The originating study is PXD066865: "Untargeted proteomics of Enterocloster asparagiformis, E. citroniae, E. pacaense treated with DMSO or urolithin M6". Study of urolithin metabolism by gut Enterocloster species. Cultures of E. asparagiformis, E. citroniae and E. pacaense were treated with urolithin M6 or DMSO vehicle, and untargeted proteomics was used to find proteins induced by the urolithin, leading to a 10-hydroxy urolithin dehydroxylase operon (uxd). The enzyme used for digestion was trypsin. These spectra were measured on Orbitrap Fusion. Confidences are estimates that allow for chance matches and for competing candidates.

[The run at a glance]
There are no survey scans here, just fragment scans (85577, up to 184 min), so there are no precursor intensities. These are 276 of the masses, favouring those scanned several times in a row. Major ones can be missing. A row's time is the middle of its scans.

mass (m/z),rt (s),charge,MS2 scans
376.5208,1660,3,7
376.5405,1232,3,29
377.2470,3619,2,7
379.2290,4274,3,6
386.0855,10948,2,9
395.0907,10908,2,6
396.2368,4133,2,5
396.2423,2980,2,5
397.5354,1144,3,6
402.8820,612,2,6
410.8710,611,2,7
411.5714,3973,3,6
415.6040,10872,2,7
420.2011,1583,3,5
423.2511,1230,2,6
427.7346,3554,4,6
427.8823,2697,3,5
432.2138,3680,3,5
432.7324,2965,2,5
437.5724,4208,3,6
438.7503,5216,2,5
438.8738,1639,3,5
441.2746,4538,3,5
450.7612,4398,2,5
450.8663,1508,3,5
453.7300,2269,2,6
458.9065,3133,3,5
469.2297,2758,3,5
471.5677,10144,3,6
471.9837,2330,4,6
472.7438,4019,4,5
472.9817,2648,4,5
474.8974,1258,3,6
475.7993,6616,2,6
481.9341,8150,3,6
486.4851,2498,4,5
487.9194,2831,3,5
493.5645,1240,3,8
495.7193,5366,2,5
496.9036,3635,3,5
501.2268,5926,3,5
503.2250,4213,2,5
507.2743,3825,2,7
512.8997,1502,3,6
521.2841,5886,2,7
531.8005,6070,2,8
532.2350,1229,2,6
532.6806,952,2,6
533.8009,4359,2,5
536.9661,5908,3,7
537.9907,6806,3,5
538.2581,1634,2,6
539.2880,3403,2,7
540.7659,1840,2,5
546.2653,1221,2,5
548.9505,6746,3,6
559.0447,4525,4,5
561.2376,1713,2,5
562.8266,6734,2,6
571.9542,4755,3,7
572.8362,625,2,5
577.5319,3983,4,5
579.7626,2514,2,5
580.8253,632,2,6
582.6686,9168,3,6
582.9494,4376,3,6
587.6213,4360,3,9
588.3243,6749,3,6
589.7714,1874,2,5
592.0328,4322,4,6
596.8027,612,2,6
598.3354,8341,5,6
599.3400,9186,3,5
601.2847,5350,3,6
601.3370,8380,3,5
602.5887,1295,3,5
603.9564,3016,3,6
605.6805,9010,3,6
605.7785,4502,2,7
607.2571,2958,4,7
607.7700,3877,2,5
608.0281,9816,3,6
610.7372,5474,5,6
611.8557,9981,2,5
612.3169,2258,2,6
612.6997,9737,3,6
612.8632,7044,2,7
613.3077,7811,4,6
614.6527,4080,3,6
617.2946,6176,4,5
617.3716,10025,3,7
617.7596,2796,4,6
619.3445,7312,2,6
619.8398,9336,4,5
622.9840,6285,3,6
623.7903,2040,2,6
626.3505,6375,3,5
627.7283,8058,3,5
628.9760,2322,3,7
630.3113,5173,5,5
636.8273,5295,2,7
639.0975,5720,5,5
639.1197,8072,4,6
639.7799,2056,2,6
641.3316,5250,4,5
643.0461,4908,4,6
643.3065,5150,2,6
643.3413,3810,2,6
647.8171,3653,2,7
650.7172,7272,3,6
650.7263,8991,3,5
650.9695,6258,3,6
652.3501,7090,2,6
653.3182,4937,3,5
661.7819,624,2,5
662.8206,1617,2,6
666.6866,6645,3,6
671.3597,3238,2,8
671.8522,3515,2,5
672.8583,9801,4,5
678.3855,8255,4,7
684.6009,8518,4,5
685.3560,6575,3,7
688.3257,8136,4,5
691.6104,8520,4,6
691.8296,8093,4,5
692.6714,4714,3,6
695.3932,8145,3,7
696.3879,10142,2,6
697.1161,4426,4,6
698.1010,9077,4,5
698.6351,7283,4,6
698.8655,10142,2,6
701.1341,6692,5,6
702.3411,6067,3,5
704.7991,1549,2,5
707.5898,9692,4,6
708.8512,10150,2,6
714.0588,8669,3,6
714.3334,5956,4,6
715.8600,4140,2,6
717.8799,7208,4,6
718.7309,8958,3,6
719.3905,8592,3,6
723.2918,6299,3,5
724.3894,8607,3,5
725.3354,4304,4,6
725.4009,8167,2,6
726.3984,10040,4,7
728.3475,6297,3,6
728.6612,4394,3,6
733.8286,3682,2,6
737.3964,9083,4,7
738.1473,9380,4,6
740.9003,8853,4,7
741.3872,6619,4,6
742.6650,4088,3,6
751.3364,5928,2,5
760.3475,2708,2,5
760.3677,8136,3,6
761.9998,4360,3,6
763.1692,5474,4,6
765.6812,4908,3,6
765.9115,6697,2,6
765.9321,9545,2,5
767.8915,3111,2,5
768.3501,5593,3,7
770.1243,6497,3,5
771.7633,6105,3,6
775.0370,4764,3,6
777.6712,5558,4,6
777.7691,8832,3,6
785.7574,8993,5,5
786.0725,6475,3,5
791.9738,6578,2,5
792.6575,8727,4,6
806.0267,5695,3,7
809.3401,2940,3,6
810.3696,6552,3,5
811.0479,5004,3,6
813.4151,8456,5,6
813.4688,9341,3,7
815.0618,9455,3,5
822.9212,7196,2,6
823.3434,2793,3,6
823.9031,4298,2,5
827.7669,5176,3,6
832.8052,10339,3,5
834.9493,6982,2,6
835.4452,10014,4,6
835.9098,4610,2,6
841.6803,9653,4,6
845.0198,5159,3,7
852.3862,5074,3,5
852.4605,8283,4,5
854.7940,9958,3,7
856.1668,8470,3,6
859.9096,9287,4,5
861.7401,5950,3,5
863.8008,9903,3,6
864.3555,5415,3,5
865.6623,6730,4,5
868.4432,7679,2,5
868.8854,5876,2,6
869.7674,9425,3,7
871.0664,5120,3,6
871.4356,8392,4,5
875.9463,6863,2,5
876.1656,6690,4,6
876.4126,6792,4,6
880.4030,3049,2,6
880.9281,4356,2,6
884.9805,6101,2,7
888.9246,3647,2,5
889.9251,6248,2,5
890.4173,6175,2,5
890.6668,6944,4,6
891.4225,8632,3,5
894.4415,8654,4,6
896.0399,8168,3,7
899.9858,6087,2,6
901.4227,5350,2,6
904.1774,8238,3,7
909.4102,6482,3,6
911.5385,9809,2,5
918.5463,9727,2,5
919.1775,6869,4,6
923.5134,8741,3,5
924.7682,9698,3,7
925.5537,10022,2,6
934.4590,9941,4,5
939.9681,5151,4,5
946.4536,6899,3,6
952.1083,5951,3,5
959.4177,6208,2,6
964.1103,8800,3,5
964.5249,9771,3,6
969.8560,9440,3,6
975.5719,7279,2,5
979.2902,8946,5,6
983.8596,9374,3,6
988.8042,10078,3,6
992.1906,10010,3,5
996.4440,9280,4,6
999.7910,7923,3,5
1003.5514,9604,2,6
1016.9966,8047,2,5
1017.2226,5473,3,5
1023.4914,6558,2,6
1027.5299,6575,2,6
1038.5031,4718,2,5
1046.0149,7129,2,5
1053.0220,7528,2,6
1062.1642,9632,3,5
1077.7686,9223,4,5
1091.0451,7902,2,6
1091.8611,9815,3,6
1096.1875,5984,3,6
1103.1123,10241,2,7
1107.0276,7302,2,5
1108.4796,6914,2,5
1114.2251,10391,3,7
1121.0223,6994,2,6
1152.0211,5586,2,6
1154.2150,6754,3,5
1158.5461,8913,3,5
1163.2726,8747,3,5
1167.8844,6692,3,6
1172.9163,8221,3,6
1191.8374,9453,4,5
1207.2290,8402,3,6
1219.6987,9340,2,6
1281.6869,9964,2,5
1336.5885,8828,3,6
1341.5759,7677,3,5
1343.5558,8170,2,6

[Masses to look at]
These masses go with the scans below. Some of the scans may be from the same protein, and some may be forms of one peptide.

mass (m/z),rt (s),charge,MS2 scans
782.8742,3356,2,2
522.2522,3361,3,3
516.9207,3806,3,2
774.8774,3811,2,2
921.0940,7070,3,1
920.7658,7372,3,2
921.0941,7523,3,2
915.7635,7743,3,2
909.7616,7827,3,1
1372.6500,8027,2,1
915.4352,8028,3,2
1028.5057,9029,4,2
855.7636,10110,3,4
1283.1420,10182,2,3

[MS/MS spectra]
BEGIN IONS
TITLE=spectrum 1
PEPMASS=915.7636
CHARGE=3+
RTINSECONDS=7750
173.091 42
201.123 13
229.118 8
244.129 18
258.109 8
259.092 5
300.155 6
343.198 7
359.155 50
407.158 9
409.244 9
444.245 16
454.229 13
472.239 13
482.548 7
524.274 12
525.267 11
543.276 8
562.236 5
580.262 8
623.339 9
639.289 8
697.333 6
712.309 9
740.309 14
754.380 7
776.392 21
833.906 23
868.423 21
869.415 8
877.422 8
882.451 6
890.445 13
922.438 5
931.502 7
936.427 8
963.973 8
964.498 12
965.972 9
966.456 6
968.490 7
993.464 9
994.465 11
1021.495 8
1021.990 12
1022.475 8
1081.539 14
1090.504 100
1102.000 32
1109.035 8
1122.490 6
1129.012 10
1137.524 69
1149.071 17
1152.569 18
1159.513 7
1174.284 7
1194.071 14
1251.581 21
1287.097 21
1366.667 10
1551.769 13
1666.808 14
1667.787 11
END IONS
Ranking:
* TAADIAC[+58.0055]DFLN[+0.9840]GKDVANVNMVDYVK (prob. 0.90)
From: D-galactose/methyl-galactoside binding periplasmic protein MglB (CLOSTASPAR_03035, C0D198, [Clostridium] asparagiforme)
Fragment matches:
m/z 409.244: y3
m/z 524.274: y4
m/z 623.339: y5
m/z 754.380: y6
m/z 868.423: y7
m/z 1081.539: y9
m/z 1152.569: y10
m/z 1366.667: y12
m/z 1551.769: y14
m/z 776.392: y14++
m/z 1666.808: y15
m/z 833.906: y15++
m/z 890.445: y16++
m/z 963.973: y17++
m/z 1021.495: y18++
m/z 1102.000: y19++
m/z 1137.524: y20++
m/z 1194.071: y21++
m/z 1251.581: y22++
m/z 1287.097: y23++
m/z 173.091: b2
m/z 244.129: b3
m/z 359.155: b4
m/z 472.239: b5
m/z 543.276: b6
m/z 1129.012: y20-NH3++
m/z 454.229: b5-H2O
m/z 525.267: b6-H2O
m/z 444.245: a5
m/z 201.123: internal-DI-CO
m/z 229.118: internal-DI
m/z 258.109: internal-AAD
m/z 300.155: internal-ADI
m/z 343.198: internal-KDV
m/z 1021.990: y18++ M+1

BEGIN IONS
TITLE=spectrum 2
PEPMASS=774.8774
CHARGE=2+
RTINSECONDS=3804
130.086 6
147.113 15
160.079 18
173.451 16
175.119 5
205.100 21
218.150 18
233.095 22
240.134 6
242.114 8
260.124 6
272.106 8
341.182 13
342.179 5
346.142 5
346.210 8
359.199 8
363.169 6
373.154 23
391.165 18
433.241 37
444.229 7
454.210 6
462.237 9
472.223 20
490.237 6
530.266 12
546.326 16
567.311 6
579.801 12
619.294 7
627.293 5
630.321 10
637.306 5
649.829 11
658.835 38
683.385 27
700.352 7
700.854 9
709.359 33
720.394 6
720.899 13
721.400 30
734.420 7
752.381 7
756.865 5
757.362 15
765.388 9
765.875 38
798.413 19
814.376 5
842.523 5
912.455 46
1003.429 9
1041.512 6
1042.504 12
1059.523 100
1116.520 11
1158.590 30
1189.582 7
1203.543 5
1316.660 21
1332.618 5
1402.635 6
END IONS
Ranking:
* MTGTVFNDHISQAK (prob. 0.99)
From: D-galactose/methyl-galactoside binding periplasmic protein MglB (CLOSTASPAR_03035, C0D198, [Clostridium] asparagiforme)
Fragment matches:
m/z 147.113: y1
m/z 218.150: y2
m/z 346.210: y3
m/z 433.241: y4
m/z 546.326: y5
m/z 683.385: y6
m/z 798.413: y7
m/z 912.455: y8
m/z 1059.523: y9
m/z 530.266: y9++
m/z 1158.590: y10
m/z 579.801: y10++
m/z 630.321: y11++
m/z 1316.660: y12
m/z 658.835: y12++
m/z 709.359: y13++
m/z 233.095: b2
m/z 391.165: b4
m/z 490.237: b5
m/z 637.306: b6
m/z 1003.429: b9
m/z 1116.520: b10
m/z 1203.543: b11
m/z 1402.635: b13
m/z 130.086: y1-NH3
m/z 1041.512: y9-H2O
m/z 1042.504: y9-NH3
m/z 649.829: y12-H2O++
m/z 700.352: y13-H2O++
m/z 272.106: b3-H2O
m/z 373.154: b4-H2O
m/z 472.223: b5-H2O
m/z 619.294: b6-H2O
m/z 205.100: a2
m/z 363.169: a4
m/z 462.237: a5
m/z 765.875: precursor-H2O++
m/z 242.114: internal-TGT-H2O
m/z 260.124: internal-TGT
m/z 700.854: y13-H2O++ M+1

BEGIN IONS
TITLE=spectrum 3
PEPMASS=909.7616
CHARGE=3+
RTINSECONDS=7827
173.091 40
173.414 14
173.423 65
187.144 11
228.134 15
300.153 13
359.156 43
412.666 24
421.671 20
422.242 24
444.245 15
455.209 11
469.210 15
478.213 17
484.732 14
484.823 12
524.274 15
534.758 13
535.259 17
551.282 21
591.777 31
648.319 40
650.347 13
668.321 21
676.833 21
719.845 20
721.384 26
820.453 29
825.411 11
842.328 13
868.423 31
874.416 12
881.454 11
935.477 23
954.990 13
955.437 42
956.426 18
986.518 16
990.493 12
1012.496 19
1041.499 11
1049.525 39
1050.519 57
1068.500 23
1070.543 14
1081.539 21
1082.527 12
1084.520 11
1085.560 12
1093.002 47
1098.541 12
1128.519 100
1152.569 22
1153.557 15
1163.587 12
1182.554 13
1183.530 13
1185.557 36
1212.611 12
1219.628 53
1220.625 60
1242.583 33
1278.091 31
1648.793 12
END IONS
Ranking:
* TAADIAC[+58.0055]DFLN[-17.0265]GKDVANVNMVDYVK (prob. 0.35)
From: D-galactose/methyl-galactoside binding periplasmic protein MglB (CLOSTASPAR_03035, C0D198, [Clostridium] asparagiforme), if the peptide is right
Fragment matches:
m/z 524.274: y4
m/z 868.423: y7
m/z 1081.539: y9
m/z 1152.569: y10
m/z 1648.793: y15
m/z 881.454: y16++
m/z 954.990: y17++
m/z 1012.496: y18++
m/z 1093.002: y19++
m/z 1128.519: y20++
m/z 1242.583: y22++
m/z 1278.091: y23++
m/z 173.091: b2
m/z 359.156: b4
m/z 300.153: internal-ADI

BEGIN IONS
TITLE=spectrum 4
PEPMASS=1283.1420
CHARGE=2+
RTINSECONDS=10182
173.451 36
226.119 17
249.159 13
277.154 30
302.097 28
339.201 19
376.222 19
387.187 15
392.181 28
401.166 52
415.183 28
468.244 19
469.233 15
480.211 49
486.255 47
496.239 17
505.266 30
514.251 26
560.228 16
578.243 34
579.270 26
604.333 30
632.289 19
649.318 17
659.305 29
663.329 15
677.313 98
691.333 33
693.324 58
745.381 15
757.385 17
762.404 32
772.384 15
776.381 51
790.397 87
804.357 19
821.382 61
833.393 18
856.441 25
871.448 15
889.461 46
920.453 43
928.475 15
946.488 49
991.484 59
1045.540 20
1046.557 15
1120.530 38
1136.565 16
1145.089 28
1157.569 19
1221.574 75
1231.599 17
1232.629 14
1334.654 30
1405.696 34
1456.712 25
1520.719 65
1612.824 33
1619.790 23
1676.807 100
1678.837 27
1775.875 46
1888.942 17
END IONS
Ranking:
* VGEDIYIVGVDALTEAVQNVM[+15.9949]EGK (prob. 0.99)
From: D-galactose/methyl-galactoside binding periplasmic protein MglB (CLOSTASPAR_03035, C0D198, [Clostridium] asparagiforme)
Fragment matches:
m/z 480.211: y4
m/z 579.270: y5
m/z 693.324: y6
m/z 821.382: y7
m/z 920.453: y8
m/z 991.484: y9
m/z 1120.530: y10
m/z 1221.574: y11
m/z 1334.654: y12
m/z 1405.696: y13
m/z 1520.719: y14
m/z 1619.790: y15
m/z 1676.807: y16
m/z 1775.875: y17
m/z 1888.942: y18
m/z 401.166: b4
m/z 514.251: b5
m/z 677.313: b6
m/z 790.397: b7
m/z 889.461: b8
m/z 946.488: b9
m/z 1045.540: b10
m/z 1231.599: b12
m/z 757.385: y7-CH4SO
m/z 804.357: y7-NH3
m/z 1157.569: y11-CH4SO
m/z 496.239: b5-H2O
m/z 659.305: b6-H2O
m/z 772.384: b7-H2O
m/z 871.448: b8-H2O
m/z 928.475: b9-H2O
m/z 486.255: a5
m/z 649.318: a6
m/z 762.404: a7
m/z 249.159: internal-IY-CO
m/z 277.154: internal-IY
m/z 302.097: internal-GED
m/z 376.222: internal-YIV
m/z 392.181: internal-DIY
m/z 415.183: internal-GEDI
m/z 505.266: internal-DIYI

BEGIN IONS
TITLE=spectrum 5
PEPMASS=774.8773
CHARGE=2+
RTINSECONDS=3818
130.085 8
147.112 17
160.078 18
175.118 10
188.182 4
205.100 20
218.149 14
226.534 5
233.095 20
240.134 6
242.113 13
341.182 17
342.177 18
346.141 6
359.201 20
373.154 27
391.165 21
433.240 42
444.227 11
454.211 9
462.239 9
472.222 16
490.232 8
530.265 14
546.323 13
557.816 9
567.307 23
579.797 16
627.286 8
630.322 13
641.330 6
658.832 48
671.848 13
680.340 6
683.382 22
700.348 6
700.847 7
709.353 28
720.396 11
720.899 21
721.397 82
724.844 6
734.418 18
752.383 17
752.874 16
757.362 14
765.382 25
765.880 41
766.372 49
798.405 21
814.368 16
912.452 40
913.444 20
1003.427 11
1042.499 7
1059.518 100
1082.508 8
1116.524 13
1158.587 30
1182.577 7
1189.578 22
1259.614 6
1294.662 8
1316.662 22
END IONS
Same precursor as scan 2 and at about the same time. Recurring here: scan 2's y9, y9++, y10, y10++, y11++, y12, y12++ and y13++.
Ranking:
* MTGTVFNDHISQAK (prob. 0.99)
From: D-galactose/methyl-galactoside binding periplasmic protein MglB (CLOSTASPAR_03035, C0D198, [Clostridium] asparagiforme)
Fragment matches:
m/z 147.112: y1
m/z 218.149: y2
m/z 433.240: y4
m/z 546.323: y5
m/z 683.382: y6
m/z 798.405: y7
m/z 912.452: y8
m/z 1059.518: y9
m/z 530.265: y9++
m/z 1158.587: y10
m/z 579.797: y10++
m/z 630.322: y11++
m/z 1316.662: y12
m/z 658.832: y12++
m/z 709.353: y13++
m/z 233.095: b2
m/z 391.165: b4
m/z 490.232: b5
m/z 1003.427: b9
m/z 130.085: y1-NH3
m/z 1042.499: y9-NH3
m/z 700.348: y13-H2O++
m/z 700.847: y13-NH3++
m/z 373.154: b4-H2O
m/z 472.222: b5-H2O
m/z 205.100: a2
m/z 462.239: a5

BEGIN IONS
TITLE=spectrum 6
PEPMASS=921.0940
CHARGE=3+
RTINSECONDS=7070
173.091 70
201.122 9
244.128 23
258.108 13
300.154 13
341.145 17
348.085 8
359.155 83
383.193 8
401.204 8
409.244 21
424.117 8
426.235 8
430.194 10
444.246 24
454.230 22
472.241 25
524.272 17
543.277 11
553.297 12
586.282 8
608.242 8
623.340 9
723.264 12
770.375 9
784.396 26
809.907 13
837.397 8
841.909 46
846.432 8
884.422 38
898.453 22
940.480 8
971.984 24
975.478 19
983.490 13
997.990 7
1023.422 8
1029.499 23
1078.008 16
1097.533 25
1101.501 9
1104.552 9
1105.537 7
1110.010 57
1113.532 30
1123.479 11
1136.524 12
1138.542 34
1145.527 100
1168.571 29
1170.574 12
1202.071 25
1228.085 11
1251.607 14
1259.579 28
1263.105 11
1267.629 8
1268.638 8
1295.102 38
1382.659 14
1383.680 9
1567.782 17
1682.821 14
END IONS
Relative to scan 1, the neutral mass is about 15.99 Da heavier. Recurring here: that scan's b2, b3, b4, b5, b6, y3, y4 and y5. Moved by the same mass: scan 1's y6 to 770.375, y7 to 884.422, y9 to 1097.533, y10 to 1168.571, y12 to 1382.659.
Ranking:
* TAADIAC[+58.0055]DFLN[+0.9840]GKDVANVNM[+15.9949]VDYVK (prob. 0.90)
From: D-galactose/methyl-galactoside binding periplasmic protein MglB (CLOSTASPAR_03035, C0D198, [Clostridium] asparagiforme)
Fragment matches:
m/z 409.244: y3
m/z 524.272: y4
m/z 623.340: y5
m/z 770.375: y6
m/z 884.422: y7
m/z 983.490: y8
m/z 1097.533: y9
m/z 1168.571: y10
m/z 1267.629: y11
m/z 1382.659: y12
m/z 1567.782: y14
m/z 784.396: y14++
m/z 1682.821: y15
m/z 841.909: y15++
m/z 898.453: y16++
m/z 971.984: y17++
m/z 1029.499: y18++
m/z 1110.010: y19++
m/z 1145.527: y20++
m/z 1202.071: y21++
m/z 1259.579: y22++
m/z 1295.102: y23++
m/z 173.091: b2
m/z 244.128: b3
m/z 359.155: b4
m/z 472.241: b5
m/z 543.277: b6
m/z 809.907: y15-CH4SO++
m/z 1078.008: y19-CH4SO++
m/z 1101.501: y19-NH3++
m/z 1113.532: y20-CH4SO++
m/z 1136.524: y20-H2O++
m/z 1263.105: y23-CH4SO++
m/z 341.145: b4-H2O
m/z 454.230: b5-H2O
m/z 444.246: a5
m/z 258.108: internal-AAD
m/z 300.154: internal-ADI
m/z 348.085: internal-AC[+58.0055]D
m/z 424.117: internal-C[+58.0055]DF
m/z 1268.638: y11 M+1

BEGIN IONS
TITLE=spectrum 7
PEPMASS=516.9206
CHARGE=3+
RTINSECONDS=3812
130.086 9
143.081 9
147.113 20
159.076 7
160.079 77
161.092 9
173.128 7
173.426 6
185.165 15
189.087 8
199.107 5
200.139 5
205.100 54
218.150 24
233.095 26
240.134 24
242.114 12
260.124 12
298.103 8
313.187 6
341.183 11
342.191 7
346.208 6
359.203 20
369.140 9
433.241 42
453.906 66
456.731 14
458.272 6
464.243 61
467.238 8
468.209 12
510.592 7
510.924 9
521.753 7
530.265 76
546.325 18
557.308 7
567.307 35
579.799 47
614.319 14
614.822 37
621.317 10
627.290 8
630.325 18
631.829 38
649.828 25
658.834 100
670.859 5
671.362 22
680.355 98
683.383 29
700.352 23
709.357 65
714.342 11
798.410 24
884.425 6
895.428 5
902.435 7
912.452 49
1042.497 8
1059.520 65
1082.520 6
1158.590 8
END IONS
The same neutral mass as scan 5, in a different charge state and at about the same time. The peaks in common include scan 5's y8, y9, y9++, y10, y10++, y11++, y12++ and y13++.
Ranking:
* MTGTVFNDHISQAK (prob. 0.99)
From: D-galactose/methyl-galactoside binding periplasmic protein MglB (CLOSTASPAR_03035, C0D198, [Clostridium] asparagiforme)
Fragment matches:
m/z 147.113: y1
m/z 218.150: y2
m/z 346.208: y3
m/z 433.241: y4
m/z 546.325: y5
m/z 683.383: y6
m/z 798.410: y7
m/z 912.452: y8
m/z 456.731: y8++
m/z 1059.520: y9
m/z 530.265: y9++
m/z 1158.590: y10
m/z 579.799: y10++
m/z 630.325: y11++
m/z 658.834: y12++
m/z 709.357: y13++
m/z 233.095: b2
m/z 130.086: y1-NH3
m/z 200.139: y2-H2O
m/z 895.428: y8-NH3
m/z 1042.497: y9-NH3
m/z 521.753: y9-NH3++
m/z 621.317: y11-H2O++
m/z 649.828: y12-H2O++
m/z 700.352: y13-H2O++
m/z 205.100: a2
m/z 159.076: internal-TG
m/z 242.114: internal-TGT-H2O
m/z 260.124: internal-TGT

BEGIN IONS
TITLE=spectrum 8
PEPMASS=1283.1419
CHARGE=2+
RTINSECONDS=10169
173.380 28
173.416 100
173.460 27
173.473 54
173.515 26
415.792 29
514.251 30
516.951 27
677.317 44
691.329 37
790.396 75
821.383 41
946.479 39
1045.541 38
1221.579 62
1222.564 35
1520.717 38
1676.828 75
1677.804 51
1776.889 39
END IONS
Same precursor as scan 4 and at about the same time. The peaks in common include scan 4's b6, b7, b9, b10, y7, y11, y14 and y16.
Ranking:
* VGEDIYIVGVDALTEAVQNVM[+15.9949]EGK (prob. 0.90)
From: D-galactose/methyl-galactoside binding periplasmic protein MglB (CLOSTASPAR_03035, C0D198, [Clostridium] asparagiforme)
Fragment matches:
m/z 821.383: y7
m/z 1221.579: y11
m/z 1520.717: y14
m/z 1676.828: y16
m/z 514.251: b5
m/z 677.317: b6
m/z 790.396: b7
m/z 946.479: b9
m/z 1045.541: b10

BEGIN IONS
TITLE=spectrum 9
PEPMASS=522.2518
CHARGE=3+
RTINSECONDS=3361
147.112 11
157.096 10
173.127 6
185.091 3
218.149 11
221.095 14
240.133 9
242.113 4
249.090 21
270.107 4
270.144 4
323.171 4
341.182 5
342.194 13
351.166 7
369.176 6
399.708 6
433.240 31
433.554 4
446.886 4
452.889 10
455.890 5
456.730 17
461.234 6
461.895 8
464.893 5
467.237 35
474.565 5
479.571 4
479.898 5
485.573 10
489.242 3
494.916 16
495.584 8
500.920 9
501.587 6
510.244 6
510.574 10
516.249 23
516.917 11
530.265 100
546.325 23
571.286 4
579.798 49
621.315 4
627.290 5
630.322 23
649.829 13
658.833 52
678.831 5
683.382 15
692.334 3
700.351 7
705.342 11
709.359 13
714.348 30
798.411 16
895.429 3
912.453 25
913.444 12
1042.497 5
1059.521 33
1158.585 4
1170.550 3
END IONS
Compared with scan 2, this peptide measures about 15.99 Da heavier. Recurring here: scan 2's y8, y9, y9++, y10, y10++, y11++, y12++ and y13++. Shifted by that mass: that scan's b2 to 249.090.
Ranking:
* M[+15.9949]TGTVFNDHISQAK (prob. 0.99)
From: D-galactose/methyl-galactoside binding periplasmic protein MglB (CLOSTASPAR_03035, C0D198, [Clostridium] asparagiforme)
Fragment matches:
m/z 147.112: y1
m/z 218.149: y2
m/z 433.240: y4
m/z 546.325: y5
m/z 683.382: y6
m/z 342.194: y6++
m/z 798.411: y7
m/z 399.708: y7++
m/z 912.453: y8
m/z 456.730: y8++
m/z 1059.521: y9
m/z 530.265: y9++
m/z 1158.585: y10
m/z 579.798: y10++
m/z 630.322: y11++
m/z 658.833: y12++
m/z 709.359: y13++
m/z 249.090: b2
m/z 895.429: y8-NH3
m/z 1042.497: y9-NH3
m/z 571.286: y10-NH3++
m/z 621.315: y11-H2O++
m/z 649.829: y12-H2O++
m/z 700.351: y13-H2O++
m/z 185.091: b2-CH4SO
m/z 242.113: b3-CH4SO
m/z 221.095: a2
m/z 500.920: precursor-CH4SO+++
m/z 516.249: precursor-H2O+++

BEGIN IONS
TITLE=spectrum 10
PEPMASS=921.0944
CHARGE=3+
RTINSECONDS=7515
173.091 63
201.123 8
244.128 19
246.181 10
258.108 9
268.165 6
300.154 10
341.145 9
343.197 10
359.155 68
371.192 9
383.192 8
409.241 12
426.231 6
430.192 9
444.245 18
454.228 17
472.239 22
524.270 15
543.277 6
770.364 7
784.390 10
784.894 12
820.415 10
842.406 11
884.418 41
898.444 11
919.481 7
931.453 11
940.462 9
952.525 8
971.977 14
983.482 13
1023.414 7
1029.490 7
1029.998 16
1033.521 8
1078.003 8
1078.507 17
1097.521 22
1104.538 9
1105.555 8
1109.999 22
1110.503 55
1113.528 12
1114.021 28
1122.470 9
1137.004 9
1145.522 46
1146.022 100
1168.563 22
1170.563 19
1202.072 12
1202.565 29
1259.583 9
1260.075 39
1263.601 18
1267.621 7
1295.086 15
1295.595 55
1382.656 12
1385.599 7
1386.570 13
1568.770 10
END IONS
Same precursor as scan 6, but 7 min later. Recurring here: scan 6's y16++, y17++, y18++, y19++, y20++, y21++, y22++ and y23++.
Ranking:
* TAADIAC[+58.0055]DFLN[+0.9840]GKDVANVNM[+15.9949]VDYVK (prob. 0.85)
From: D-galactose/methyl-galactoside binding periplasmic protein MglB (CLOSTASPAR_03035, C0D198, [Clostridium] asparagiforme)
Fragment matches:
m/z 246.181: y2
m/z 409.241: y3
m/z 524.270: y4
m/z 770.364: y6
m/z 884.418: y7
m/z 983.482: y8
m/z 1097.521: y9
m/z 1168.563: y10
m/z 1267.621: y11
m/z 1382.656: y12
m/z 784.390: y14++
m/z 898.444: y16++
m/z 971.977: y17++
m/z 1029.490: y18++
m/z 1109.999: y19++
m/z 1145.522: y20++
m/z 1202.072: y21++
m/z 1259.583: y22++
m/z 1295.086: y23++
m/z 173.091: b2
m/z 244.128: b3
m/z 359.155: b4
m/z 472.239: b5
m/z 543.277: b6
m/z 820.415: y7-CH4SO
m/z 919.481: y8-CH4SO
m/z 1033.521: y9-CH4SO
m/z 1078.003: y19-CH4SO++
m/z 1137.004: y20-NH3++
m/z 341.145: b4-H2O
m/z 454.228: b5-H2O
m/z 1110.503: b21-H2O++
m/z 444.245: a5
m/z 258.108: internal-AAD
m/z 300.154: internal-ADI
m/z 343.197: internal-KDV
m/z 371.192: internal-AADI
m/z 784.894: y14++ M+1
m/z 1029.998: y18++ M+1
m/z 1078.507: y19-CH4SO++ M+1
m/z 1146.022: y20++ M+1
m/z 1202.565: y21++ M+1

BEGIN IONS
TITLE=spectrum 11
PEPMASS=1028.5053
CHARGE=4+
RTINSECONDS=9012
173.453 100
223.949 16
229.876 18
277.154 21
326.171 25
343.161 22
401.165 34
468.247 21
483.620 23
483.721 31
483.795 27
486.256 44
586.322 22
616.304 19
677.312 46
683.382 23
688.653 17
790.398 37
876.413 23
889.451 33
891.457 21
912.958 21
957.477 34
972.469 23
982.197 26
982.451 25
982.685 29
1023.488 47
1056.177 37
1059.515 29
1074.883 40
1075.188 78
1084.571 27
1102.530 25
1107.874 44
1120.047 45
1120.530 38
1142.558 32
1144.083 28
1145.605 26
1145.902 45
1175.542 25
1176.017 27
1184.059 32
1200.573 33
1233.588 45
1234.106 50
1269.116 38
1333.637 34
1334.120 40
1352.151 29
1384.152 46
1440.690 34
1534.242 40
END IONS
Against scan 4, this peptide measures about 1545.72 Da heavier. Shared peaks include that scan's b4, b6, b7 and b8.
Ranking:
* VGEDIYIVGVDALTEAVQNVM[+15.9949]EGKM[+15.9949]TGTVFNDHISQAK (prob. 0.90)
From: D-galactose/methyl-galactoside binding periplasmic protein MglB (CLOSTASPAR_03035, C0D198, [Clostridium] asparagiforme)
Fragment matches:
m/z 683.382: y6
m/z 1059.515: y9
m/z 1184.059: y21++
m/z 1233.588: y22++
m/z 1269.116: y23++
m/z 1333.637: y24++
m/z 1384.152: y25++
m/z 1440.690: y26++
m/z 1107.874: y31+++
m/z 401.165: b4
m/z 677.312: b6
m/z 790.398: b7
m/z 889.451: b8
m/z 1175.542: y21-NH3++
m/z 1352.151: y25-CH4SO++
m/z 1142.558: b11-H2O
m/z 343.161: internal-GVDA

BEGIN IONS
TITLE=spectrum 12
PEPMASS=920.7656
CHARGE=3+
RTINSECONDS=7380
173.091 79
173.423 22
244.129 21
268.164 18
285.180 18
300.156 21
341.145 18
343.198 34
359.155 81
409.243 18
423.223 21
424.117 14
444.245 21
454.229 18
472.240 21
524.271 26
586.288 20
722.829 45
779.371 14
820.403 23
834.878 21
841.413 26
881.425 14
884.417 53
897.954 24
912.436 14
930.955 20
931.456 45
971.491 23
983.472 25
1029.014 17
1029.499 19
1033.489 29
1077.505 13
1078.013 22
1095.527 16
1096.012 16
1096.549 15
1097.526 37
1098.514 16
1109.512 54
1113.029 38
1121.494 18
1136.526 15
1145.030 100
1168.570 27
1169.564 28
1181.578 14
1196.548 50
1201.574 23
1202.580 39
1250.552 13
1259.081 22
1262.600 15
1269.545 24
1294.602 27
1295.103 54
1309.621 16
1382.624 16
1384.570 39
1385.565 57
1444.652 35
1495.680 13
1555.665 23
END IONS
Against scan 6, the neutral mass is about 0.99 Da lighter. Shared peaks include scan 6's b3, b4, b5, y3, y4, y7, y9 and y10. Shifted by that mass, divided by the ion's charge: scan 6's y15++ to 841.413, y16++ to 897.954, y17++ to 971.491, y19++ to 1109.512, y20++ to 1145.030.
Ranking:
* TAADIAC[+58.0055]DFLNGKDVANVNM[+15.9949]VDYVK (prob. 0.90)
From: D-galactose/methyl-galactoside binding periplasmic protein MglB (CLOSTASPAR_03035, C0D198, [Clostridium] asparagiforme)
Fragment matches:
m/z 409.243: y3
m/z 524.271: y4
m/z 884.417: y7
m/z 1097.526: y9
m/z 1168.570: y10
m/z 841.413: y15++
m/z 897.954: y16++
m/z 971.491: y17++
m/z 1109.512: y19++
m/z 1145.030: y20++
m/z 1201.574: y21++
m/z 1259.081: y22++
m/z 1294.602: y23++
m/z 173.091: b2
m/z 244.129: b3
m/z 359.155: b4
m/z 472.240: b5
m/z 1077.505: y19-CH4SO++
m/z 1113.029: y20-CH4SO++
m/z 1136.526: y20-NH3++
m/z 1169.564: y21-CH4SO++
m/z 1262.600: y23-CH4SO++
m/z 341.145: b4-H2O
m/z 454.229: b5-H2O
m/z 444.245: a5
m/z 300.156: internal-ADI
m/z 424.117: internal-C[+58.0055]DF
m/z 1078.013: y19-CH4SO++ M+1
m/z 1295.103: y23++ M+1
Further peaks fit a co-eluting peptide: ATIGIDGDNYSFYFEK (2+), giving b4 343.198, y3 423.223, y4 586.288, y10 1269.545, y11 1384.570

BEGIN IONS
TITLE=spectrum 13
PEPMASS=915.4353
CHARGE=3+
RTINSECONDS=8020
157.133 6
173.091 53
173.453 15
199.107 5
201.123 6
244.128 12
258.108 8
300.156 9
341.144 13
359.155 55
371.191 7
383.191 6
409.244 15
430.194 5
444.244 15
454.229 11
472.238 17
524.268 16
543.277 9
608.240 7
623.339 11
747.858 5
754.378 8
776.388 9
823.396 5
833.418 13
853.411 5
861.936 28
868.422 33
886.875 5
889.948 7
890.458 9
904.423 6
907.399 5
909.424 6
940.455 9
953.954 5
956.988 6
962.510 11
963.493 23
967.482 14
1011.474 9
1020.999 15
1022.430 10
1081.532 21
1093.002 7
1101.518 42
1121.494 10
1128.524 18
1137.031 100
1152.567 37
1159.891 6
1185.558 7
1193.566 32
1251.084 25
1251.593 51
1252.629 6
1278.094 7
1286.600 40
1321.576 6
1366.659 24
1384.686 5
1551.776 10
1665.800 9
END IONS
Compared with scan 1, this peptide measures about 0.98 Da lighter. The peaks in common include scan 1's y5, y6, y7, y9, y10, y12, y14 and y14++. Shifted by that mass, divided by the ion's charge: that scan's y15 to 1665.800, y15++ to 833.418, y16++ to 889.948, y17++ to 963.493, y18++ to 1020.999.
Ranking:
* TAADIAC[+58.0055]DFLNGKDVANVNMVDYVK (prob. 0.90)
From: D-galactose/methyl-galactoside binding periplasmic protein MglB (CLOSTASPAR_03035, C0D198, [Clostridium] asparagiforme)
Fragment matches:
m/z 409.244: y3
m/z 524.268: y4
m/z 623.339: y5
m/z 754.378: y6
m/z 868.422: y7
m/z 967.482: y8
m/z 1081.532: y9
m/z 1152.567: y10
m/z 1366.659: y12
m/z 1551.776: y14
m/z 776.388: y14++
m/z 1665.800: y15
m/z 833.418: y15++
m/z 889.948: y16++
m/z 963.493: y17++
m/z 1020.999: y18++
m/z 1101.518: y19++
m/z 1137.031: y20++
m/z 1193.566: y21++
m/z 1251.084: y22++
m/z 1286.600: y23++
m/z 173.091: b2
m/z 244.128: b3
m/z 359.155: b4
m/z 472.238: b5
m/z 543.277: b6
m/z 1093.002: y19-NH3++
m/z 1128.524: y20-NH3++
m/z 1278.094: y23-NH3++
m/z 341.144: b4-H2O
m/z 454.229: b5-H2O
m/z 444.244: a5
m/z 909.424: precursor-H2O+++
m/z 258.108: internal-AAD
m/z 300.156: internal-ADI
m/z 371.191: internal-AADI
m/z 1251.593: y22++ M+1

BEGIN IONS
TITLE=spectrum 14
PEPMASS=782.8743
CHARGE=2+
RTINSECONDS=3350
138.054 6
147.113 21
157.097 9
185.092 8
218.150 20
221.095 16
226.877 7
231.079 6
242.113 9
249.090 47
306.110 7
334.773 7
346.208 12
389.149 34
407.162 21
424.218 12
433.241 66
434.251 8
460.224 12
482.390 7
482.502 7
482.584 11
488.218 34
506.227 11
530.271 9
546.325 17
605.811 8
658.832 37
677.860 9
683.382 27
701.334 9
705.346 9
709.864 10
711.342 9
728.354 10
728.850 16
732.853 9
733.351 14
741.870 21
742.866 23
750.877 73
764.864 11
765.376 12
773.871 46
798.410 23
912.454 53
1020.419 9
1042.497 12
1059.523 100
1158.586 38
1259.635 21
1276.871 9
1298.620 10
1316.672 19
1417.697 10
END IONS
The same neutral mass as scan 9, at another charge and at about the same time. Shared peaks include that scan's y4, y5, y6, y7, y8, y9, y10 and y12++.
Ranking:
* M[+15.9949]TGTVFNDHISQAK (prob. 0.99)
From: D-galactose/methyl-galactoside binding periplasmic protein MglB (CLOSTASPAR_03035, C0D198, [Clostridium] asparagiforme)
Fragment matches:
m/z 147.113: y1
m/z 218.150: y2
m/z 346.208: y3
m/z 433.241: y4
m/z 546.325: y5
m/z 683.382: y6
m/z 798.410: y7
m/z 912.454: y8
m/z 1059.523: y9
m/z 1158.586: y10
m/z 1259.635: y11
m/z 658.832: y12++
m/z 1417.697: y13
m/z 249.090: b2
m/z 306.110: b3
m/z 407.162: b4
m/z 506.227: b5
m/z 1042.497: y9-NH3
m/z 185.092: b2-CH4SO
m/z 231.079: b2-H2O
m/z 242.113: b3-CH4SO
m/z 389.149: b4-H2O
m/z 488.218: b5-H2O
m/z 221.095: a2
m/z 750.877: precursor-CH4SO++
m/z 773.871: precursor-H2O++

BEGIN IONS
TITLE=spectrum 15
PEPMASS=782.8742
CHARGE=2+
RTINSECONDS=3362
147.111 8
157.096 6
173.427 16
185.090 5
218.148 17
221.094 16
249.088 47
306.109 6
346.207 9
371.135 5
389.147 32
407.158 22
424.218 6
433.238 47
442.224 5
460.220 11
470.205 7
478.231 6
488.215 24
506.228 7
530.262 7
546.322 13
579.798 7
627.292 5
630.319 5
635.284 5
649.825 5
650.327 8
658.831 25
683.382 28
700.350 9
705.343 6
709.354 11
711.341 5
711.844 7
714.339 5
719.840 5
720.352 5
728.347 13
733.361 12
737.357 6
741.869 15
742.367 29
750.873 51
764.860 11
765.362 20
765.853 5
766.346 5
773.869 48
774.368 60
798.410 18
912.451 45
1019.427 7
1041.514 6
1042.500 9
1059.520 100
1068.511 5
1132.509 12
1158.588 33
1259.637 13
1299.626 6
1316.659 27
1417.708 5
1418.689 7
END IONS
Same precursor as scan 14 and at about the same time. The peaks in common include scan 14's y6, y7, y8, y9, y10, y11, y12++ and y13.
Ranking:
* M[+15.9949]TGTVFNDHISQAK (prob. 0.99)
From: D-galactose/methyl-galactoside binding periplasmic protein MglB (CLOSTASPAR_03035, C0D198, [Clostridium] asparagiforme)
Fragment matches:
m/z 147.111: y1
m/z 218.148: y2
m/z 346.207: y3
m/z 433.238: y4
m/z 546.322: y5
m/z 683.382: y6
m/z 798.410: y7
m/z 912.451: y8
m/z 1059.520: y9
m/z 530.262: y9++
m/z 1158.588: y10
m/z 579.798: y10++
m/z 1259.637: y11
m/z 630.319: y11++
m/z 1316.659: y12
m/z 658.831: y12++
m/z 1417.708: y13
m/z 709.354: y13++
m/z 249.088: b2
m/z 306.109: b3
m/z 407.158: b4
m/z 506.228: b5
m/z 1019.427: b9
m/z 1132.509: b10
m/z 1041.514: y9-H2O
m/z 1042.500: y9-NH3
m/z 1299.626: y12-NH3
m/z 649.825: y12-H2O++
m/z 650.327: y12-NH3++
m/z 700.350: y13-H2O++
m/z 185.090: b2-CH4SO
m/z 389.147: b4-H2O
m/z 488.215: b5-H2O
m/z 635.284: b6-H2O
m/z 1068.511: b10-CH4SO
m/z 221.094: a2
m/z 478.231: a5
m/z 750.873: precursor-CH4SO++
m/z 773.869: precursor-H2O++
m/z 774.368: precursor-NH3++

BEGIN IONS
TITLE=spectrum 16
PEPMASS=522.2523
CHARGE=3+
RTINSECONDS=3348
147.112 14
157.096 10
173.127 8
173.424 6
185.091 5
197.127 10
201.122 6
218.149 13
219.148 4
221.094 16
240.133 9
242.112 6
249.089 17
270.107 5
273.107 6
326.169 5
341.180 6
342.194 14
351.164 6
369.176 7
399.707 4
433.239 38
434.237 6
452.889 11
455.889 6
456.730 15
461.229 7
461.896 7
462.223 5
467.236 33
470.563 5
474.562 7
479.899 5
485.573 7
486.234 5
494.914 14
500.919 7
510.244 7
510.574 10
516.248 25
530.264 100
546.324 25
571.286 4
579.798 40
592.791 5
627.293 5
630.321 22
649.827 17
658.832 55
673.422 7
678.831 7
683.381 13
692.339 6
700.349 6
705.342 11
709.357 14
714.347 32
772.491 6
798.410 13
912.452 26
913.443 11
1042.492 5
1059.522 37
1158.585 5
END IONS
The same neutral mass as scan 14, in a different charge state and at about the same time. Shared peaks include that scan's y4, y5, y6, y7, y8, y9, y10 and y12++.
Ranking:
* M[+15.9949]TGTVFNDHISQAK (prob. 0.99)
From: D-galactose/methyl-galactoside binding periplasmic protein MglB (CLOSTASPAR_03035, C0D198, [Clostridium] asparagiforme)
Fragment matches:
m/z 147.112: y1
m/z 218.149: y2
m/z 433.239: y4
m/z 546.324: y5
m/z 683.381: y6
m/z 342.194: y6++
m/z 798.410: y7
m/z 399.707: y7++
m/z 912.452: y8
m/z 456.730: y8++
m/z 1059.522: y9
m/z 530.264: y9++
m/z 1158.585: y10
m/z 579.798: y10++
m/z 630.321: y11++
m/z 658.832: y12++
m/z 709.357: y13++
m/z 249.089: b2
m/z 201.122: y2-NH3
m/z 1042.492: y9-NH3
m/z 571.286: y10-NH3++
m/z 649.827: y12-H2O++
m/z 700.349: y13-H2O++
m/z 185.091: b2-CH4SO
m/z 242.112: b3-CH4SO
m/z 221.094: a2
m/z 500.919: precursor-CH4SO+++
m/z 516.248: precursor-H2O+++

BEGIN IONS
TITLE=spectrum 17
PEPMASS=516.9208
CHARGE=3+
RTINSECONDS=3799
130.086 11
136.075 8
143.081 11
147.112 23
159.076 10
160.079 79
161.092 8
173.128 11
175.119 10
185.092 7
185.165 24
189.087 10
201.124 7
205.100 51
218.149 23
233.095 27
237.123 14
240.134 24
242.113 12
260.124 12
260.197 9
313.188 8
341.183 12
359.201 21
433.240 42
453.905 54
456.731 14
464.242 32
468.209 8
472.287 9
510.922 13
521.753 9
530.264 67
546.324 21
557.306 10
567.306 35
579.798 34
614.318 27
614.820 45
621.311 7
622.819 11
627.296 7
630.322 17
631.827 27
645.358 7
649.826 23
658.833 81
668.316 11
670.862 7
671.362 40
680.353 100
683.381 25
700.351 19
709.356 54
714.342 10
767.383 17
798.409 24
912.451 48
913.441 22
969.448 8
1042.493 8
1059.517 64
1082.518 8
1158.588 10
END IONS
Same neutral mass as scan 2, at another charge and at about the same time. The peaks in common include that scan's y8, y9, y9++, y10, y10++, y11++, y12++ and y13++.
Ranking:
* MTGTVFNDHISQAK (prob. 0.99)
From: D-galactose/methyl-galactoside binding periplasmic protein MglB (CLOSTASPAR_03035, C0D198, [Clostridium] asparagiforme)
Fragment matches:
m/z 147.112: y1
m/z 218.149: y2
m/z 433.240: y4
m/z 546.324: y5
m/z 683.381: y6
m/z 798.409: y7
m/z 912.451: y8
m/z 456.731: y8++
m/z 1059.517: y9
m/z 530.264: y9++
m/z 1158.588: y10
m/z 579.798: y10++
m/z 630.322: y11++
m/z 658.833: y12++
m/z 709.356: y13++
m/z 233.095: b2
m/z 130.086: y1-NH3
m/z 201.124: y2-NH3
m/z 1042.493: y9-NH3
m/z 521.753: y9-NH3++
m/z 621.311: y11-H2O++
m/z 649.826: y12-H2O++
m/z 700.351: y13-H2O++
m/z 205.100: a2
m/z 159.076: internal-TG
m/z 242.113: internal-TGT-H2O
m/z 260.124: internal-TGT

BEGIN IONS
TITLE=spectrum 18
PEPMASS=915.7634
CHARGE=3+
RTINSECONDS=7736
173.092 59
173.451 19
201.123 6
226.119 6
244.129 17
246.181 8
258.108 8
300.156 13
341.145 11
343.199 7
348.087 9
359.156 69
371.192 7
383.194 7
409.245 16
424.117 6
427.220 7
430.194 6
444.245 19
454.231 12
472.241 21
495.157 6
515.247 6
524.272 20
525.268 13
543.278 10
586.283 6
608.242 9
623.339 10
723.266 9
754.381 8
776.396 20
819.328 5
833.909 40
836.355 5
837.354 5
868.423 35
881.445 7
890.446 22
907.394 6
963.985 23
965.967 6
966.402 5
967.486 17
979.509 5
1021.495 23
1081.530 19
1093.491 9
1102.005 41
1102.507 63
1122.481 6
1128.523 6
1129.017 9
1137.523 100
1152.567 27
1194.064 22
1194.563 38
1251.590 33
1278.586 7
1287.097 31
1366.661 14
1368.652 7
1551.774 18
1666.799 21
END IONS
The same precursor as scan 1 and at about the same time. The peaks in common include that scan's y16++, y17++, y18++, y19++, y20++, y21++, y22++ and y23++.
Ranking:
* TAADIAC[+58.0055]DFLN[+0.9840]GKDVANVNMVDYVK (prob. 0.90)
From: D-galactose/methyl-galactoside binding periplasmic protein MglB (CLOSTASPAR_03035, C0D198, [Clostridium] asparagiforme)
Fragment matches:
m/z 246.181: y2
m/z 409.245: y3
m/z 524.272: y4
m/z 623.339: y5
m/z 754.381: y6
m/z 868.423: y7
m/z 967.486: y8
m/z 1081.530: y9
m/z 1152.567: y10
m/z 1366.661: y12
m/z 1551.774: y14
m/z 776.396: y14++
m/z 1666.799: y15
m/z 833.909: y15++
m/z 890.446: y16++
m/z 963.985: y17++
m/z 1021.495: y18++
m/z 1102.005: y19++
m/z 1137.523: y20++
m/z 1194.064: y21++
m/z 1251.590: y22++
m/z 1287.097: y23++
m/z 173.092: b2
m/z 244.129: b3
m/z 359.156: b4
m/z 472.241: b5
m/z 543.278: b6
m/z 881.445: y16-H2O++
m/z 1093.491: y19-NH3++
m/z 1128.523: y20-H2O++
m/z 1129.017: y20-NH3++
m/z 1278.586: y23-NH3++
m/z 226.119: b3-H2O
m/z 341.145: b4-H2O
m/z 454.231: b5-H2O
m/z 525.268: b6-H2O
m/z 1102.507: b21-H2O++
m/z 444.245: a5
m/z 258.108: internal-AAD
m/z 300.156: internal-ADI
m/z 343.199: internal-KDV
m/z 348.087: internal-AC[+58.0055]D
m/z 371.192: internal-AADI
m/z 424.117: internal-C[+58.0055]DF
m/z 495.157: internal-AC[+58.0055]DF
m/z 1194.563: y21++ M+1

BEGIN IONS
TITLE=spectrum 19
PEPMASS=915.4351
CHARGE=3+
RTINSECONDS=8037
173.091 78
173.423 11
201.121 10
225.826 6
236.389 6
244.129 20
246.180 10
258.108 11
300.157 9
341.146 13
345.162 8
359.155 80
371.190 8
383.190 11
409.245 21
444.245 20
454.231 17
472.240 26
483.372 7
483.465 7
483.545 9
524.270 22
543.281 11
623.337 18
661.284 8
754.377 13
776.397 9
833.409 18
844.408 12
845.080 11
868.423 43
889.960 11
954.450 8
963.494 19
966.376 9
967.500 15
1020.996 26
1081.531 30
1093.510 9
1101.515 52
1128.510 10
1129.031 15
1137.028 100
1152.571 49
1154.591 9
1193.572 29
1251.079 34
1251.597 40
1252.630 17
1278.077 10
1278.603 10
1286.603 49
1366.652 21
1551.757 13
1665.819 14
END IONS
The same precursor as scan 13 and at about the same time. The peaks in common include that scan's y16++, y17++, y18++, y19++, y20++, y21++, y22++ and y23++.
Ranking:
* TAADIAC[+58.0055]DFLNGKDVANVNMVDYVK (prob. 0.90)
From: D-galactose/methyl-galactoside binding periplasmic protein MglB (CLOSTASPAR_03035, C0D198, [Clostridium] asparagiforme)
Fragment matches:
m/z 246.180: y2
m/z 409.245: y3
m/z 524.270: y4
m/z 623.337: y5
m/z 754.377: y6
m/z 868.423: y7
m/z 967.500: y8
m/z 1081.531: y9
m/z 1152.571: y10
m/z 1366.652: y12
m/z 1551.757: y14
m/z 776.397: y14++
m/z 1665.819: y15
m/z 833.409: y15++
m/z 889.960: y16++
m/z 963.494: y17++
m/z 1020.996: y18++
m/z 1101.515: y19++
m/z 1137.028: y20++
m/z 1193.572: y21++
m/z 1251.079: y22++
m/z 1286.603: y23++
m/z 173.091: b2
m/z 244.129: b3
m/z 359.155: b4
m/z 472.240: b5
m/z 543.281: b6
m/z 966.376: b9
m/z 1128.510: y20-NH3++
m/z 1278.077: y23-NH3++
m/z 341.146: b4-H2O
m/z 454.231: b5-H2O
m/z 444.245: a5
m/z 258.108: internal-AAD
m/z 300.157: internal-ADI
m/z 371.190: internal-AADI

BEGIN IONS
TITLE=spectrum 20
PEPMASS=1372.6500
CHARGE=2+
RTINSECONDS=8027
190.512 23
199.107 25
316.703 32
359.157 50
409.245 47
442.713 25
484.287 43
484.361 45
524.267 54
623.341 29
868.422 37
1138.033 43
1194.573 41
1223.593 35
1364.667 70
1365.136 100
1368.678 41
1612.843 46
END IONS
The same neutral mass as scan 13, at another charge and at about the same time. Recurring here: scan 13's b4, y3, y4, y5 and y7.
Ranking:
* TAADIAC[+58.0055]DFLNGKDVANVNMVDYVK (prob. 0.60)
From: D-galactose/methyl-galactoside binding periplasmic protein MglB (CLOSTASPAR_03035, C0D198, [Clostridium] asparagiforme), if the peptide is right
Fragment matches:
m/z 409.245: y3
m/z 524.267: y4
m/z 623.341: y5
m/z 868.422: y7
m/z 359.157: b4

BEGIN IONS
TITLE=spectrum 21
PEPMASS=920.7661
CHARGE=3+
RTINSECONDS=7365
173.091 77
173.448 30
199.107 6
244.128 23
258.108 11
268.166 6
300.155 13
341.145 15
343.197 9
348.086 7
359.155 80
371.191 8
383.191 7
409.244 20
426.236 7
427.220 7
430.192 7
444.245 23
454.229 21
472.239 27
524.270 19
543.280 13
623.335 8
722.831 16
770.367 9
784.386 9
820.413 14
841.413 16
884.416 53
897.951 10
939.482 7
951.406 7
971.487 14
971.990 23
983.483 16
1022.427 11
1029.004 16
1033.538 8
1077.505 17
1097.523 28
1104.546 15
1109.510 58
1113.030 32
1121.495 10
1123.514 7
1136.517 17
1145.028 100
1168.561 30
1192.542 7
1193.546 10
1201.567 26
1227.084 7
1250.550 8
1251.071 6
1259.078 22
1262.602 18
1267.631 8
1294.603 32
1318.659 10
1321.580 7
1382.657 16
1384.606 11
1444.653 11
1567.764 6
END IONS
Same precursor as scan 12 and at about the same time. Shared peaks include that scan's y15++, y16++, y17++, y19++, y20++, y21++, y22++ and y23++.
Ranking:
* TAADIAC[+58.0055]DFLNGKDVANVNM[+15.9949]VDYVK (prob. 0.90)
From: D-galactose/methyl-galactoside binding periplasmic protein MglB (CLOSTASPAR_03035, C0D198, [Clostridium] asparagiforme)
Fragment matches:
m/z 409.244: y3
m/z 524.270: y4
m/z 623.335: y5
m/z 770.367: y6
m/z 884.416: y7
m/z 983.483: y8
m/z 1097.523: y9
m/z 1168.561: y10
m/z 1267.631: y11
m/z 1382.657: y12
m/z 1567.764: y14
m/z 784.386: y14++
m/z 841.413: y15++
m/z 897.951: y16++
m/z 971.487: y17++
m/z 1029.004: y18++
m/z 1109.510: y19++
m/z 1145.028: y20++
m/z 1201.567: y21++
m/z 1259.078: y22++
m/z 1294.603: y23++
m/z 173.091: b2
m/z 244.128: b3
m/z 359.155: b4
m/z 472.239: b5
m/z 543.280: b6
m/z 820.413: y7-CH4SO
m/z 1318.659: y12-CH4SO
m/z 939.482: y17-CH4SO++
m/z 1077.505: y19-CH4SO++
m/z 1113.030: y20-CH4SO++
m/z 1136.517: y20-NH3++
m/z 1227.084: y22-CH4SO++
m/z 1262.602: y23-CH4SO++
m/z 341.145: b4-H2O
m/z 454.229: b5-H2O
m/z 444.245: a5
m/z 258.108: internal-AAD
m/z 300.155: internal-ADI
m/z 343.197: internal-KDV
m/z 348.086: internal-AC[+58.0055]D
m/z 371.191: internal-AADI
m/z 971.990: y17++ M+1

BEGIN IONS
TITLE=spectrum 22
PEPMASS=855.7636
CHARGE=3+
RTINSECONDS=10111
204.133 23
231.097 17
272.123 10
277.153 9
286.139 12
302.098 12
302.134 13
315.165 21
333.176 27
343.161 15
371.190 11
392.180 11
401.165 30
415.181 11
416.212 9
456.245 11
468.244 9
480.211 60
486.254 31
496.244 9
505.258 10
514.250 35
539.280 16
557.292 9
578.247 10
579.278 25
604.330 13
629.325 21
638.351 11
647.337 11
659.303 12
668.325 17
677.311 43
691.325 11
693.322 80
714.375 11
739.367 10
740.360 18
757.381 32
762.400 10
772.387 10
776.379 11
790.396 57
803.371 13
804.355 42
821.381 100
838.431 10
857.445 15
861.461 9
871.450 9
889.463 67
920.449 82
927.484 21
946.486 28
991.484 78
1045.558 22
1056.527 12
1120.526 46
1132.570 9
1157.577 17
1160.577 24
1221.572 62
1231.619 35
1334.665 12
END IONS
The same neutral mass as scan 8, at another charge. Recurring here: scan 8's b5, b6, b7, b9, b10, y7 and y11.
Ranking:
* VGEDIYIVGVDALTEAVQNVM[+15.9949]EGK (prob. 0.99)
From: D-galactose/methyl-galactoside binding periplasmic protein MglB (CLOSTASPAR_03035, C0D198, [Clostridium] asparagiforme)
Fragment matches:
m/z 204.133: y2
m/z 333.176: y3
m/z 480.211: y4
m/z 579.278: y5
m/z 693.322: y6
m/z 821.381: y7
m/z 920.449: y8
m/z 991.484: y9
m/z 496.244: y9++
m/z 1120.526: y10
m/z 1221.572: y11
m/z 1334.665: y12
m/z 286.139: b3
m/z 401.165: b4
m/z 514.250: b5
m/z 677.311: b6
m/z 790.396: b7
m/z 889.463: b8
m/z 946.486: b9
m/z 1045.558: b10
m/z 1160.577: b11
m/z 1231.619: b12
m/z 315.165: y3-H2O
m/z 416.212: y4-CH4SO
m/z 629.325: y6-CH4SO
m/z 757.381: y7-CH4SO
m/z 803.371: y7-H2O
m/z 804.355: y7-NH3
m/z 927.484: y9-CH4SO
m/z 1056.527: y10-CH4SO
m/z 1157.577: y11-CH4SO
m/z 659.303: b6-H2O
m/z 772.387: b7-H2O
m/z 871.450: b8-H2O
m/z 486.254: a5
m/z 762.400: a7
m/z 231.097: internal-TE
m/z 272.123: internal-GVD
m/z 277.153: internal-IY
m/z 302.098: internal-GED
m/z 302.134: internal-TEA
m/z 343.161: internal-GVDA
m/z 371.190: internal-VGVD
m/z 392.180: internal-DIY
m/z 415.181: internal-GEDI

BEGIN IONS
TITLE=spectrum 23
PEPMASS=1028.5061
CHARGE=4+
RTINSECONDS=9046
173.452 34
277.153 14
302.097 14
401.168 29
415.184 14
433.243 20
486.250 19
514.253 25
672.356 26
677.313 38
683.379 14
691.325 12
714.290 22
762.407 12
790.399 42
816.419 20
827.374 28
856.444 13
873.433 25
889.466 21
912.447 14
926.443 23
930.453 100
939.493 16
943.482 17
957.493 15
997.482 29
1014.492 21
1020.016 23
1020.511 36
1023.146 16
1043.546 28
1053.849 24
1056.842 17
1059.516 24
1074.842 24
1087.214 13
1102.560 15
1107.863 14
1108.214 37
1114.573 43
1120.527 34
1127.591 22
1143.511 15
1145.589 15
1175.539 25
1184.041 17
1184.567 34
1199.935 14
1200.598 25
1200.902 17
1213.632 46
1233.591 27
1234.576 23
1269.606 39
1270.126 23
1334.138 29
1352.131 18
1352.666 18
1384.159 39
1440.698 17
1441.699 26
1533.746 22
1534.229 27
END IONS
Same precursor as scan 11. Recurring here: scan 11's b8, y6, y9, y21++, y22++, y25++, y26++ and y31+++.
Ranking:
* VGEDIYIVGVDALTEAVQNVM[+15.9949]EGKM[+15.9949]TGTVFNDHISQAK (prob. 0.90)
From: D-galactose/methyl-galactoside binding periplasmic protein MglB (CLOSTASPAR_03035, C0D198, [Clostridium] asparagiforme)
Fragment matches:
m/z 433.243: y4
m/z 683.379: y6
m/z 912.447: y8
m/z 1059.516: y9
m/z 1184.041: y21++
m/z 1233.591: y22++
m/z 1384.159: y25++
m/z 1440.698: y26++
m/z 1533.746: y28++
m/z 1074.842: y30+++
m/z 1107.863: y31+++
m/z 1145.589: y32+++
m/z 1199.935: y33+++
m/z 401.168: b4
m/z 514.253: b5
m/z 677.313: b6
m/z 790.399: b7
m/z 889.466: b8
m/z 1175.539: y21-NH3++
m/z 1213.632: b12-H2O
m/z 762.407: a7
m/z 302.097: internal-GED
m/z 415.184: internal-GEDI

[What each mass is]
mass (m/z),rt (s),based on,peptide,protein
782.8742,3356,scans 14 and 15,M[+15.9949]TGTVFNDHISQAK,D-galactose/methyl-galactoside binding periplasmic protein MglB (C0D198)
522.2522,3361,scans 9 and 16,M[+15.9949]TGTVFNDHISQAK,D-galactose/methyl-galactoside binding periplasmic protein MglB (C0D198)
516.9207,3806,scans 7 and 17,MTGTVFNDHISQAK,D-galactose/methyl-galactoside binding periplasmic protein MglB (C0D198)
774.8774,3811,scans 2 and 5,MTGTVFNDHISQAK,D-galactose/methyl-galactoside binding periplasmic protein MglB (C0D198)
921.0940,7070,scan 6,TAADIAC[+58.0055]DFLN[+0.9840]GKDVANVNM[+15.9949]VDYVK,D-galactose/methyl-galactoside binding periplasmic protein MglB (C0D198)
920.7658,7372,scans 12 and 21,TAADIAC[+58.0055]DFLNGKDVANVNM[+15.9949]VDYVK,D-galactose/methyl-galactoside binding periplasmic protein MglB (C0D198)
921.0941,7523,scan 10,TAADIAC[+58.0055]DFLN[+0.9840]GKDVANVNM[+15.9949]VDYVK,D-galactose/methyl-galactoside binding periplasmic protein MglB (C0D198)
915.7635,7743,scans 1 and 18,TAADIAC[+58.0055]DFLN[+0.9840]GKDVANVNMVDYVK,D-galactose/methyl-galactoside binding periplasmic protein MglB (C0D198)
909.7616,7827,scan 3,TAADIAC[+58.0055]DFLN[-17.0265]GKDVANVNMVDYVK (only a guess),"D-galactose/methyl-galactoside binding periplasmic protein MglB (C0D198), if the peptide is right"
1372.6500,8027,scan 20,TAADIAC[+58.0055]DFLNGKDVANVNMVDYVK (uncertain),"D-galactose/methyl-galactoside binding periplasmic protein MglB (C0D198), if the peptide is right"
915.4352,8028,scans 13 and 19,TAADIAC[+58.0055]DFLNGKDVANVNMVDYVK,D-galactose/methyl-galactoside binding periplasmic protein MglB (C0D198)
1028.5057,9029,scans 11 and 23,VGEDIYIVGVDALTEAVQNVM[+15.9949]EGKM[+15.9949]TGTVFNDHISQAK,D-galactose/methyl-galactoside binding periplasmic protein MglB (C0D198)
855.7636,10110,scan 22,VGEDIYIVGVDALTEAVQNVM[+15.9949]EGK,D-galactose/methyl-galactoside binding periplasmic protein MglB (C0D198)
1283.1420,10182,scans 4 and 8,VGEDIYIVGVDALTEAVQNVM[+15.9949]EGK,D-galactose/methyl-galactoside binding periplasmic protein MglB (C0D198)

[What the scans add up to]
- Scans 1, 2, 4, 5, 6, 7, 8, 9, 10, 11, 12, 13, 14, 15, 16, 17, 18, 19, 21, 22 and 23: 4 peptides of D-galactose/methyl-galactoside binding periplasmic protein MglB (CLOSTASPAR_03035, C0D198, [Clostridium] asparagiforme). These scans cover residues 338-400 of its 414 residues. Scans 3 and 20 may belong here too.